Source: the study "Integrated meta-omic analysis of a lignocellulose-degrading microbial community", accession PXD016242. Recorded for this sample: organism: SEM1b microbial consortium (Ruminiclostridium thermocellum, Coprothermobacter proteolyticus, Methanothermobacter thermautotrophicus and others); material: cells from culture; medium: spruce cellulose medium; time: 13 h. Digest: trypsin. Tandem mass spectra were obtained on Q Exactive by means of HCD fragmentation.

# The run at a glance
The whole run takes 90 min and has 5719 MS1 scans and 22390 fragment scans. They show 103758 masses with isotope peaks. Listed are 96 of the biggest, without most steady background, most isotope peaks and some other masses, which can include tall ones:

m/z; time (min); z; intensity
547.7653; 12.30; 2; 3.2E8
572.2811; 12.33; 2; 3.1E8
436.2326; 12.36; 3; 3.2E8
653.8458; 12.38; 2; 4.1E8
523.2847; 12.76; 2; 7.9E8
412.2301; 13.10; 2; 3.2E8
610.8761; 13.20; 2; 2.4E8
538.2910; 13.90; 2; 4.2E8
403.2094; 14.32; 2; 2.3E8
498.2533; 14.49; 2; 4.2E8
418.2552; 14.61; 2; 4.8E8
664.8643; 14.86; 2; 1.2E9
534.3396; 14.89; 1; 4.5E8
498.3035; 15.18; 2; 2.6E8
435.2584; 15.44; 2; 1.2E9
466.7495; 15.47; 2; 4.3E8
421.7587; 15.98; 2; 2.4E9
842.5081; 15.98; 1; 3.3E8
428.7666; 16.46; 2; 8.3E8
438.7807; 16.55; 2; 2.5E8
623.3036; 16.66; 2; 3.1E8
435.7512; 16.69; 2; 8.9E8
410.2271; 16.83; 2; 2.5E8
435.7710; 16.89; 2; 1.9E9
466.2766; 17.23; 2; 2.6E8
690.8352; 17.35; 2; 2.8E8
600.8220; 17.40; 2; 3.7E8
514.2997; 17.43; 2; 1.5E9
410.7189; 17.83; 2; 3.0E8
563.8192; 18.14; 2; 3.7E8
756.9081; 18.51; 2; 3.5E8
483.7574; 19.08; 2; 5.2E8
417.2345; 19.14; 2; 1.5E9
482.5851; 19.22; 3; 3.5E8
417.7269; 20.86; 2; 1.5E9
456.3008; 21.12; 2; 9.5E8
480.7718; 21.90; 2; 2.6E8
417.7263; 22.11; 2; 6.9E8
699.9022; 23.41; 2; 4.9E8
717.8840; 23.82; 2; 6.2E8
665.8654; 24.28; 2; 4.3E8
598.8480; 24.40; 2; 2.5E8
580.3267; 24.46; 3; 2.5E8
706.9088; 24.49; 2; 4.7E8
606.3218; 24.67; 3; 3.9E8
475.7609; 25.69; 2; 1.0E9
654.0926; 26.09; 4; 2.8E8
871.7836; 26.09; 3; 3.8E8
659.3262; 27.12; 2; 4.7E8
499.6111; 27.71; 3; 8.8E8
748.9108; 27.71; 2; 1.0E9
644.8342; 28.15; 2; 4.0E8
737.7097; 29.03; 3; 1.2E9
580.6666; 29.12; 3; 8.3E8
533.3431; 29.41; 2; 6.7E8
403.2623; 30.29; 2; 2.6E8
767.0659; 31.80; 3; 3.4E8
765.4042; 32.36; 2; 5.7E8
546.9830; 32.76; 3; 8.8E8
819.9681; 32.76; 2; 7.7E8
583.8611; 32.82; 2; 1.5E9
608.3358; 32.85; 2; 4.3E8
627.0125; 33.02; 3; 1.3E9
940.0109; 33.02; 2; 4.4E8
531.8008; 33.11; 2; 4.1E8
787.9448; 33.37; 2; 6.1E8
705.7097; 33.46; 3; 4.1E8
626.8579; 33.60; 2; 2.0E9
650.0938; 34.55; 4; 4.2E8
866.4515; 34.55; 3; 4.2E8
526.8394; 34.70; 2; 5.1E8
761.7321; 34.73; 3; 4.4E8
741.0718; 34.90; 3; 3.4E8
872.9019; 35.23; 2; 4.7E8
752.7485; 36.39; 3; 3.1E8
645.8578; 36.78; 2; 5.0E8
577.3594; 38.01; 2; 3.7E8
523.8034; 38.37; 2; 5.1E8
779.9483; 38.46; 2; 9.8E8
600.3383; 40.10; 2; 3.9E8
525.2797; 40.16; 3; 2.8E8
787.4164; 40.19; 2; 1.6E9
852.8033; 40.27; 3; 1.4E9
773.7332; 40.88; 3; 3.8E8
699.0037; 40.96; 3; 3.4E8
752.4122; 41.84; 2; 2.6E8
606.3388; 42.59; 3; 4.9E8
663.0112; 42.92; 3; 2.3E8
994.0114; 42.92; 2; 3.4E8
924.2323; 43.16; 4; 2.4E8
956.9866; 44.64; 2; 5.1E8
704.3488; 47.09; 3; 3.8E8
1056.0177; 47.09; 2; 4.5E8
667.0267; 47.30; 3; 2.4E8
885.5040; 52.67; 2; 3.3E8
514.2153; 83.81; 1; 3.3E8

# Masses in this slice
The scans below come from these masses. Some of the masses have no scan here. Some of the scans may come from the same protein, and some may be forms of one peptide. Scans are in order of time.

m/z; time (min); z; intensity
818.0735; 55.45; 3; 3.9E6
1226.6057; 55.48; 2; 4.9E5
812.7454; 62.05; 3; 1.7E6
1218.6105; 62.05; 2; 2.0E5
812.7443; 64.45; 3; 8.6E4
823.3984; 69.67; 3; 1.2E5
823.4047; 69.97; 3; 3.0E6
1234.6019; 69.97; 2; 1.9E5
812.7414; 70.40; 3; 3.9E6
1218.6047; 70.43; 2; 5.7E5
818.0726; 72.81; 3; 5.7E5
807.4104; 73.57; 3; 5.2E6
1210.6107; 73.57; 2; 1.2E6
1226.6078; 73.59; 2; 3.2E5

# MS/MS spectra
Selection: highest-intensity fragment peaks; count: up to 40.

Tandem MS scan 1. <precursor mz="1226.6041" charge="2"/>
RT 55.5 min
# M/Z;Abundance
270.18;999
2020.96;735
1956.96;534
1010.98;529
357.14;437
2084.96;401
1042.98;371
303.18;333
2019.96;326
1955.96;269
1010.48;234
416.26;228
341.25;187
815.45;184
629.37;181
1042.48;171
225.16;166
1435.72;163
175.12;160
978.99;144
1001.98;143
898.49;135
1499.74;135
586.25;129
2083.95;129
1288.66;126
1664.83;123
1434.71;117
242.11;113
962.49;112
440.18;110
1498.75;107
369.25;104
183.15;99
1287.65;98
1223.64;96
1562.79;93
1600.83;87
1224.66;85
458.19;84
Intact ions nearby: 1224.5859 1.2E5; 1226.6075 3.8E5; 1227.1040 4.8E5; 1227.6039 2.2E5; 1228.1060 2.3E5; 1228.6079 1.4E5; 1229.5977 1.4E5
Ion assignments: y1 +R = 175.12; y3 +GA = 303.18; y4 +L = 416.26; y6 +NV = 629.37; y7 +W = 815.45; y8 +M(ox) = 962.49; y19 = 2083.95; y19^2+ = 1042.48; b3 +VGI = 270.18; b4 +V = 369.25; y8-64 = 898.49; y11-64 = 1287.65; y12-64 = 1434.71; y19-64 = 2019.96; y19-64^2+ = 1010.48; a4 = 341.25; int. PGS = 242.11; int. PGSD = 357.14; int. PGSDT = 458.19; y19-64^2+ M+1 = 1010.98; y19^2+ M+1 = 1042.98; y11-64 M+1 = 1288.66; y12-64 M+1 = 1435.72; y19-64 M+1 = 2020.96
Candidate peptides:
1. VGIVPGSDTGAFEM(ox)LM(ox)WNVLGAR [0.90]

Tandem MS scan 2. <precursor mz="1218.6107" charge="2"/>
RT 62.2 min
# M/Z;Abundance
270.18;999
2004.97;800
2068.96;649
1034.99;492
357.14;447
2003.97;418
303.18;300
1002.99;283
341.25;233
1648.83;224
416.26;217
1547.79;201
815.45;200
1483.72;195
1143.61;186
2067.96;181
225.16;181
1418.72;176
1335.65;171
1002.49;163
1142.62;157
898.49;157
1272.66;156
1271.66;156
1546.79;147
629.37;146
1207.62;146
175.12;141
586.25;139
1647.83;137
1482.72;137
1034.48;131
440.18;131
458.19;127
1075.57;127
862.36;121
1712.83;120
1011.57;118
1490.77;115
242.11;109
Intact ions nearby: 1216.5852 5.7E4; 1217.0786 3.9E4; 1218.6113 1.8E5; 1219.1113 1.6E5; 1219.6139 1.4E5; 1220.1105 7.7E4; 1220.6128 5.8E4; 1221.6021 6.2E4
Against scan 1, the neutral mass is about 15.99 Da lighter. The peaks in common include scan 1's b3, y1, y3, y4, y6 and y7. Shifted by that mass, divided by the ion's charge: scan 1's y19 to 2067.96, y19^2+ to 1034.48.
Ion assignments: y1 +R = 175.12; y3 +GA = 303.18; y4 +L = 416.26; y6 +NV = 629.37; y7 +W = 815.45; y9 +LM(ox) = 1075.57; y11 +EM = 1335.65; y12 +F = 1482.72; y19 = 2067.96; y19^2+ = 1034.48; b3 +VGI = 270.18; y8-64 = 898.49; y9-64 = 1011.57; y10-64 = 1142.62; y11-64 = 1271.66; y12-64 = 1418.72; y14-64 = 1546.79; y15-64 = 1647.83; y19-64 = 2003.97; y19-64^2+ = 1002.49; int. PGS = 242.11; int. PGSD = 357.14; int. PGSDT = 458.19; y19-64^2+ M+1 = 1002.99; y10-64 M+1 = 1143.61; y11-64 M+1 = 1272.66; y12 M+1 = 1483.72; y14-64 M+1 = 1547.79; y15-64 M+1 = 1648.83; y19-64 M+1 = 2004.97
Candidate peptides:
1. VGIVPGSDTGAFEMLM(ox)WNVLGAR [0.85]

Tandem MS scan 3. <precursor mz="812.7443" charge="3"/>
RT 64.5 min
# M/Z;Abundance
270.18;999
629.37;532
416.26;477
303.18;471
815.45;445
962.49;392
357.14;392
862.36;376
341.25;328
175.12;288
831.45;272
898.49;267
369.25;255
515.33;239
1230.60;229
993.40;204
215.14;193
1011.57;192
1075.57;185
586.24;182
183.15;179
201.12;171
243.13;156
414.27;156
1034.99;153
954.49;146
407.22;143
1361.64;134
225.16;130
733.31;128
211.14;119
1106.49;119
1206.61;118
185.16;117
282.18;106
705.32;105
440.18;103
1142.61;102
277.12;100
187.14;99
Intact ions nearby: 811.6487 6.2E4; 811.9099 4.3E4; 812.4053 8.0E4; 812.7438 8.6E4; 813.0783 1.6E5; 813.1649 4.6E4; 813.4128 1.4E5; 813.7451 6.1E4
The same neutral mass as scan 2, at another charge, but 2 min later. The peaks in common include scan 2's b3, y1, y3, y4, y6, y7 and y9.
Ion assignments: y1 +R = 175.12; y3 +GA = 303.18; y4 +L = 416.26; y5 +V = 515.33; y6 +N = 629.37; y7 +W = 815.45; y8 +M(ox) = 962.49; y9 +L = 1075.57; y10 +M = 1206.61; b3 +VGI = 270.18; b4 +V = 369.25; b11 = 954.49; b13 +FE = 1230.60; b14 +M = 1361.64; y8-64 = 898.49; y9-64 = 1011.57; y10-64 = 1142.61; a4 = 341.25; int. FE = 277.12; int. PGSD = 357.14
Candidate peptides:
1. VGIVPGSDTGAFEMLM(ox)WNVLGAR [0.99]

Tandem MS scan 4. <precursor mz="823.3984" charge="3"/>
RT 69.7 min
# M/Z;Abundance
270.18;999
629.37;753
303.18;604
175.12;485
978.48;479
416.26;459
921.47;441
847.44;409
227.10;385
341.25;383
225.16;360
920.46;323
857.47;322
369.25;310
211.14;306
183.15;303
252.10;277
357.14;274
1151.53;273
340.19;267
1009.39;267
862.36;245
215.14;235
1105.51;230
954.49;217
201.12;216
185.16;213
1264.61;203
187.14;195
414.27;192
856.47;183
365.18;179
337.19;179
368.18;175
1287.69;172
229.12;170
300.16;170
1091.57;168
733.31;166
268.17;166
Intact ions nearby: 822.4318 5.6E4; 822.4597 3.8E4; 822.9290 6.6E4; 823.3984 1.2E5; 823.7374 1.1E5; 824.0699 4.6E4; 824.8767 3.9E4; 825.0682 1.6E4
Ion assignments: y1 +R = 175.12; y3 +GA = 303.18; y4 +L = 416.26; y6 +NV = 629.37; y7 +W(diox) = 847.44; y8 +M = 978.48; y9 +L = 1091.57; b3 +VGI = 270.18; b4 +V = 369.25; b11 = 954.49; a4 = 341.25; int. PGSD = 357.14
Candidate peptides:
1. VGIVPGSDTGAFEM(ox)LMW(diox)NVLGAR [0.40]

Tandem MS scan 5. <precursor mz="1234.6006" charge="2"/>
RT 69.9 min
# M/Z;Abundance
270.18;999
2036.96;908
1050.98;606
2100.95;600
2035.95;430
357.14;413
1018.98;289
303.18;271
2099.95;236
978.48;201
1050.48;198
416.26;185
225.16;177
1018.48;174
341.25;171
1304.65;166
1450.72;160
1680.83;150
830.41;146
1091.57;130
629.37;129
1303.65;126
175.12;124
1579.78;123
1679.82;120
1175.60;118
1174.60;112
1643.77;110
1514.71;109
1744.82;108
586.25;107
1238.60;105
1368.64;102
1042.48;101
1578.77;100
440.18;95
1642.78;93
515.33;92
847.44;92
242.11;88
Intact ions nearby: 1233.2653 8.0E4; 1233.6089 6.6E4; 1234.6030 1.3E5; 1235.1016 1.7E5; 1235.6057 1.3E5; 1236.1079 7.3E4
Relative to scan 1, this peptide measures about 15.99 Da heavier. Shared peaks include scan 1's b3, y1, y3, y4 and y6. Moved by the same mass, divided by the ion's charge: scan 1's y8 to 978.48, y19 to 2099.95, y19^2+ to 1050.48.
Ion assignments: y1 +R = 175.12; y3 +GA = 303.18; y4 +L = 416.26; y5 +V = 515.33; y6 +N = 629.37; y7 +W(diox) = 847.44; y8 +M = 978.48; y9 +L = 1091.57; y10 +M(ox) = 1238.60; y12 +FE = 1514.71; y14 +GA = 1642.78; y19 = 2099.95; y19^2+ = 1050.48; b3 +VGI = 270.18; y7-17 = 830.41; y10-64 = 1174.60; y11-64 = 1303.65; y12-64 = 1450.72; y14-64 = 1578.77; y15-64 = 1679.82; y19-64 = 2035.95; y19-64^2+ = 1018.48; int. PGS = 242.11; int. PGSD = 357.14; y19-64^2+ M+1 = 1018.98; y10-64 M+1 = 1175.60; y11-64 M+1 = 1304.65; y14-64 M+1 = 1579.78; y14 M+1 = 1643.77; y15-64 M+1 = 1680.83; y19-64 M+1 = 2036.96
Candidate peptides:
1. VGIVPGSDTGAFEM(ox)LMW(diox)NVLGAR [0.90]

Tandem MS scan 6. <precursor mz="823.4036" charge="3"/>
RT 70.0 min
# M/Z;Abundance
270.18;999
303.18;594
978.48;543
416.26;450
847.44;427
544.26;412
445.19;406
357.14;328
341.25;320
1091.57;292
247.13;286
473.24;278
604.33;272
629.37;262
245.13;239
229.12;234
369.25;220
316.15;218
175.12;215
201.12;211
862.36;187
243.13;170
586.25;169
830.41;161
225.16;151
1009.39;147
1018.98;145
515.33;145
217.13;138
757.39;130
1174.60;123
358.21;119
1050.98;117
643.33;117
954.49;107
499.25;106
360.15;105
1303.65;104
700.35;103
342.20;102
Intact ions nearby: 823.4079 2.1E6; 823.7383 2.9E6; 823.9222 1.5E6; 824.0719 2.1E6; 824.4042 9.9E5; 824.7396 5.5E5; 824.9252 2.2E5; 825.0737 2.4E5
Same neutral mass as scan 5, in a different charge state and at about the same time. Shared peaks include that scan's y1, y3, y4, y5, y6, y7, y8 and y9.
Ion assignments: y1 +R = 175.12; y3 +GA = 303.18; y4 +L = 416.26; y5 +V = 515.33; y6 +N = 629.37; y7 +W(diox) = 847.44; y8 +M = 978.48; y9 +L = 1091.57; b3 +VGI = 270.18; b4 +V = 369.25; b11 = 954.49; y7-17 = 830.41; y10-64 = 1174.60; y11-64 = 1303.65; a4 = 341.25; int. PGSD = 357.14
Candidate peptides:
1. VGIVPGSDTGAFEM(ox)LMW(diox)NVLGAR [0.90]

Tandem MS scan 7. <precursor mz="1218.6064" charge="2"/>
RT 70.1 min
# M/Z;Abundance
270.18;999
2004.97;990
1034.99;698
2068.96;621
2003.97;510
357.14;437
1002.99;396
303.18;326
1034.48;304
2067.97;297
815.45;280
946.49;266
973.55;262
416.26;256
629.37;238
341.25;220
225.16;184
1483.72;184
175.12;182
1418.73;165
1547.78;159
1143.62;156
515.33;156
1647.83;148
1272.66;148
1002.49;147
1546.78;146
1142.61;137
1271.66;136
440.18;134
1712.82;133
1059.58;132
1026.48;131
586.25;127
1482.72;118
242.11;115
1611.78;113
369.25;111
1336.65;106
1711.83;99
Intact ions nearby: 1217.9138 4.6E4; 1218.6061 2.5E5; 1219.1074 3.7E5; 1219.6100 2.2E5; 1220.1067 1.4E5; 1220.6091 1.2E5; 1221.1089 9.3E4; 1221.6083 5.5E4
The same precursor as scan 2, but 8 min later. A modification may sit on another residue here, which would move the fragments between the two sites. The peaks in common include scan 2's y1, y3, y4, y6, y7, y12, y19 and y19^2+.
Ion assignments: y1 +R = 175.12; y3 +GA = 303.18; y4 +L = 416.26; y5 +V = 515.33; y6 +N = 629.37; y7 +W = 815.45; y8 +M = 946.49; y9 +L = 1059.58; y12 +FEM(ox) = 1482.72; y15 +TGA = 1711.83; y19 = 2067.97; y19^2+ = 1034.48; b3 +VGI = 270.18; b4 +V = 369.25; y10-64 = 1142.61; y11-64 = 1271.66; y12-64 = 1418.73; y14-64 = 1546.78; y15-64 = 1647.83; y19-64 = 2003.97; y19-64^2+ = 1002.49; a4 = 341.25; int. PGS = 242.11; int. PGSD = 357.14; y19^2+ M+1 = 1034.99; y10-64 M+1 = 1143.62; y11-64 M+1 = 1272.66; y12 M+1 = 1483.72; y14-64 M+1 = 1547.78; y15 M+1 = 1712.82; y19-64 M+1 = 2004.97; y19 M+1 = 2068.96
Candidate peptides:
1. VGIVPGSDTGAFEM(ox)LMWNVLGAR [0.99]

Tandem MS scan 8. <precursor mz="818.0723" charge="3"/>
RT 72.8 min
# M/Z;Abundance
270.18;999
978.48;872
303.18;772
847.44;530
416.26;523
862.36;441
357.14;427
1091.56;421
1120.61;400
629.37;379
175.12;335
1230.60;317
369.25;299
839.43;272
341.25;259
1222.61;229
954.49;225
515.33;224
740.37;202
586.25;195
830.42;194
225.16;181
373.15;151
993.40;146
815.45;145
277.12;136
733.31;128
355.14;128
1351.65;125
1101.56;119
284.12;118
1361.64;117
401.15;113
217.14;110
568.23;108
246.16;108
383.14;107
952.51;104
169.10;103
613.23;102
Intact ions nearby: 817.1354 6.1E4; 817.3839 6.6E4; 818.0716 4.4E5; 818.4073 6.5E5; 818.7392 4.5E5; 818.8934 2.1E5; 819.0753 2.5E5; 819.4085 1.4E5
Same neutral mass as scan 1, in a different charge state, but 17 min later. A modification may sit on another residue here, which would move the fragments between the two sites. The peaks in common include scan 1's b3, b4, y1, y3, y4 and y6.
Ion assignments: y1 +R = 175.12; y2 +A = 246.16; y3 +G = 303.18; y4 +L = 416.26; y5 +V = 515.33; y6 +N = 629.37; y8 +M(ox)W(ox) = 978.48; y9 +L = 1091.56; y10 +M = 1222.61; y11 +E = 1351.65; b3 +VGI = 270.18; b4 +V = 369.25; b11 = 954.49; b12 +F = 1101.56; b13 +E = 1230.60; b14 +M = 1361.64; a4 = 341.25; int. FE = 277.12; int. PGSD = 357.14
Candidate peptides:
1. VGIVPGSDTGAFEMLM(ox)W(ox)NVLGAR [0.60]
2. VGIVPGSDTGAFEM(ox)LM(ox)WNVLGAR [0.35]

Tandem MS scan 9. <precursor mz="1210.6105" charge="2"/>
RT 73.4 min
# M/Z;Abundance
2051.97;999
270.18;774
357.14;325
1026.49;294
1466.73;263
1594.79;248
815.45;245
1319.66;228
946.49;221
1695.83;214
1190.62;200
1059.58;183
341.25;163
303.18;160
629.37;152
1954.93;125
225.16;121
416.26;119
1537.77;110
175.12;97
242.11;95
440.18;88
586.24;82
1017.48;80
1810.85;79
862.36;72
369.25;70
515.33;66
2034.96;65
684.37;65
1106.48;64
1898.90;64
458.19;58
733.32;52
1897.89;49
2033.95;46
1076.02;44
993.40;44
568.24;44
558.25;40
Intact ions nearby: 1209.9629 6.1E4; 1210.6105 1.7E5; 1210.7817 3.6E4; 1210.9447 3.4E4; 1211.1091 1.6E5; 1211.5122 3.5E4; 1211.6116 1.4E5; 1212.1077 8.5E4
Against scan 7, the neutral mass is about 15.99 Da lighter. Shared peaks include that scan's y1, y3, y4, y5, y6, y7, y8 and y9. Shifted by that mass, divided by the ion's charge: that scan's y12 to 1466.73, y15 to 1695.83, y19 to 2051.97, y19^2+ to 1026.49.
Ion assignments: y1 +R = 175.12; y3 +GA = 303.18; y4 +L = 416.26; y5 +V = 515.33; y6 +N = 629.37; y7 +W = 815.45; y8 +M = 946.49; y9 +L = 1059.58; y10 +M = 1190.62; y11 +E = 1319.66; y12 +F = 1466.73; y13 +A = 1537.77; y14 +G = 1594.79; y15 +T = 1695.83; y16 +D = 1810.85; y17 +S = 1897.89; y18 +G = 1954.93; y19 +P = 2051.97; y19^2+ = 1026.49; y20^2+ +V = 1076.02; b3 +VGI = 270.18; b4 +V = 369.25; y19-18 = 2033.95; y19-18^2+ = 1017.48; a4 = 341.25; int. PGS = 242.11; int. PGSD = 357.14; int. PGSDT = 458.19; y17 M+1 = 1898.90; y19-18 M+1 = 2034.96
Candidate peptides:
1. VGIVPGSDTGAFEMLMWNVLGAR [0.99]

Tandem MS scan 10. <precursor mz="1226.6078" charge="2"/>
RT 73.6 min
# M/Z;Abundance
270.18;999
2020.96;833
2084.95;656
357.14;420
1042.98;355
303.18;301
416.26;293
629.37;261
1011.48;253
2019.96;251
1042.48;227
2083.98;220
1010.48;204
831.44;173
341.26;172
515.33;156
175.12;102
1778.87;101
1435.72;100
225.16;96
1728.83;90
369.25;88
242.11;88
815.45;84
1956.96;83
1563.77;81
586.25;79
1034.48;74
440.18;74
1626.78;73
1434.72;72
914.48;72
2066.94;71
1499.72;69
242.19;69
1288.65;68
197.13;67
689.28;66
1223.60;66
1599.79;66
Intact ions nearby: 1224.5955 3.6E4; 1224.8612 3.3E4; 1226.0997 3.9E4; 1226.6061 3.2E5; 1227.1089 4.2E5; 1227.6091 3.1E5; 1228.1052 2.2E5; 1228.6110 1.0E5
The same precursor as scan 1, but 18 min later. Shared peaks include scan 1's b4, y1, y3, y4, y6, y7, y19 and y19^2+.
Ion assignments: y1 +R = 175.12; y3 +GA = 303.18; y4 +L = 416.26; y5 +V = 515.33; y6 +N = 629.37; y7 +W = 815.45; y14 = 1626.78; y19 = 2083.98; y19^2+ = 1042.48; b3 +VGI = 270.18; b4 +V = 369.25; y12-64 = 1434.72; y19-64 = 2019.96; y19-17 = 2066.94; y19-64^2+ = 1010.48; a3 = 242.19; a4 = 341.26; int. PGS = 242.11; int. PGSD = 357.14; y19^2+ M+1 = 1042.98; y12-64 M+1 = 1435.72
Candidate peptides:
1. VGIVPGSDTGAFEM(ox)LM(ox)WNVLGAR [0.90]

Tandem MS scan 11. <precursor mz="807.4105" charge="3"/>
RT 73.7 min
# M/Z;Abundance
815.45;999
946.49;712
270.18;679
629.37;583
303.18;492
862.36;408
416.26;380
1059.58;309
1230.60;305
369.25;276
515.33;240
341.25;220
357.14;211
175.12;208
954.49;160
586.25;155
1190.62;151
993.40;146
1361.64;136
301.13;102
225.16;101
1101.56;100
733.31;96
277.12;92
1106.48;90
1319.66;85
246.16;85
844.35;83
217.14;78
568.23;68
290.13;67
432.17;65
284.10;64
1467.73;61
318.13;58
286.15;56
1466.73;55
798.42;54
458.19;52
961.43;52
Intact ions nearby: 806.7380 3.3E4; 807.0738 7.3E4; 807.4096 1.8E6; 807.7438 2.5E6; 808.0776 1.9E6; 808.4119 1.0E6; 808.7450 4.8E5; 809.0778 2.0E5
Same neutral mass as scan 9, at another charge and at about the same time. Recurring here: that scan's y5, y6, y7, y8, y9, y10, y11 and y12.
Ion assignments: y1 +R = 175.12; y2 +A = 246.16; y3 +G = 303.18; y4 +L = 416.26; y5 +V = 515.33; y6 +N = 629.37; y7 +W = 815.45; y8 +M = 946.49; y9 +L = 1059.58; y10 +M = 1190.62; y11 +E = 1319.66; y12 +F = 1466.73; b3 +VGI = 270.18; b4 +V = 369.25; b11 = 954.49; b12 +F = 1101.56; b13 +E = 1230.60; b14 +M = 1361.64; y3-17 = 286.15; y7-17 = 798.42; a4 = 341.25; int. FE = 277.12; int. MW-28 = 290.13; int. WN = 301.13; int. MW = 318.13; int. PGSD = 357.14; int. MWN = 432.17; int. PGSDT = 458.19; y12 M+1 = 1467.73
Candidate peptides:
1. VGIVPGSDTGAFEMLMWNVLGAR [0.99]

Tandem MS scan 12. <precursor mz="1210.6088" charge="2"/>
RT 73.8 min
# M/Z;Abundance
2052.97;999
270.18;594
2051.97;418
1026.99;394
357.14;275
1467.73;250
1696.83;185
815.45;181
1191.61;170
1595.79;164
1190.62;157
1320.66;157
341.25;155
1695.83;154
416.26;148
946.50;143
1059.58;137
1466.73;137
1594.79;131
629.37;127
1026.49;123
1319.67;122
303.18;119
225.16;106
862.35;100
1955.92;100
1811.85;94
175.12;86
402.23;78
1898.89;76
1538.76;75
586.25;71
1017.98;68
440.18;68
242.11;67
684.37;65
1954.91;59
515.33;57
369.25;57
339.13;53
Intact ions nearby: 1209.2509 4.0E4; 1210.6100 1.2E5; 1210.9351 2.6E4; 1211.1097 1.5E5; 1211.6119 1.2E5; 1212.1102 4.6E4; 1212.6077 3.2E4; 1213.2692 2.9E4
The same precursor as scan 9 and at about the same time. The peaks in common include that scan's y10, y11, y12, y14, y15, y18, y19 and y19^2+.
Ion assignments: y1 +R = 175.12; y3 +GA = 303.18; y4 +L = 416.26; y5 +V = 515.33; y6 +N = 629.37; y7 +W = 815.45; y8 +M = 946.50; y9 +L = 1059.58; y10 +M = 1190.62; y11 +E = 1319.67; y12 +F = 1466.73; y14 +GA = 1594.79; y15 +T = 1695.83; y18 +GSD = 1954.91; y19 +P = 2051.97; y19^2+ = 1026.49; b3 +VGI = 270.18; b4 +V = 369.25; y19-17^2+ = 1017.98; a4 = 341.25; int. PGS = 242.11; int. PGSD = 357.14; y10 M+1 = 1191.61; y11 M+1 = 1320.66; y14 M+1 = 1595.79; y15 M+1 = 1696.83; y18 M+1 = 1955.92; y19 M+1 = 2052.97
Candidate peptides:
1. VGIVPGSDTGAFEMLMWNVLGAR [0.99]

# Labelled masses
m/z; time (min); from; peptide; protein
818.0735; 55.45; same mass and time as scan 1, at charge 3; VGIVPGSDTGAFEM(ox)LM(ox)WNVLGAR; phosphoserine transaminase (A3DC54)
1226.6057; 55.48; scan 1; VGIVPGSDTGAFEM(ox)LM(ox)WNVLGAR; phosphoserine transaminase (A3DC54)
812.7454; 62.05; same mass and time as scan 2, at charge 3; VGIVPGSDTGAFEMLM(ox)WNVLGAR; phosphoserine transaminase (A3DC54)
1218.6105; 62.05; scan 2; VGIVPGSDTGAFEMLM(ox)WNVLGAR; phosphoserine transaminase (A3DC54)
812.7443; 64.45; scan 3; VGIVPGSDTGAFEMLM(ox)WNVLGAR; phosphoserine transaminase (A3DC54)
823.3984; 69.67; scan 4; VGIVPGSDTGAFEM(ox)LMW(diox)NVLGAR (only a guess); phosphoserine transaminase (A3DC54), if the peptide is right
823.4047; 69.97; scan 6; VGIVPGSDTGAFEM(ox)LMW(diox)NVLGAR; phosphoserine transaminase (A3DC54)
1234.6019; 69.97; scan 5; VGIVPGSDTGAFEM(ox)LMW(diox)NVLGAR; phosphoserine transaminase (A3DC54)
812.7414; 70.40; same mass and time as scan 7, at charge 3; VGIVPGSDTGAFEM(ox)LMWNVLGAR; phosphoserine transaminase (A3DC54)
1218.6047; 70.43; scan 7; VGIVPGSDTGAFEM(ox)LMWNVLGAR; phosphoserine transaminase (A3DC54)
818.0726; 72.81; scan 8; VGIVPGSDTGAFEMLM(ox)W(ox)NVLGAR (site uncertain); phosphoserine transaminase (A3DC54)
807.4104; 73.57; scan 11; VGIVPGSDTGAFEMLMWNVLGAR; phosphoserine transaminase (A3DC54)
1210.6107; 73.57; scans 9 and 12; VGIVPGSDTGAFEMLMWNVLGAR; phosphoserine transaminase (A3DC54)
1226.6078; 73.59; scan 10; VGIVPGSDTGAFEM(ox)LM(ox)WNVLGAR; phosphoserine transaminase (A3DC54)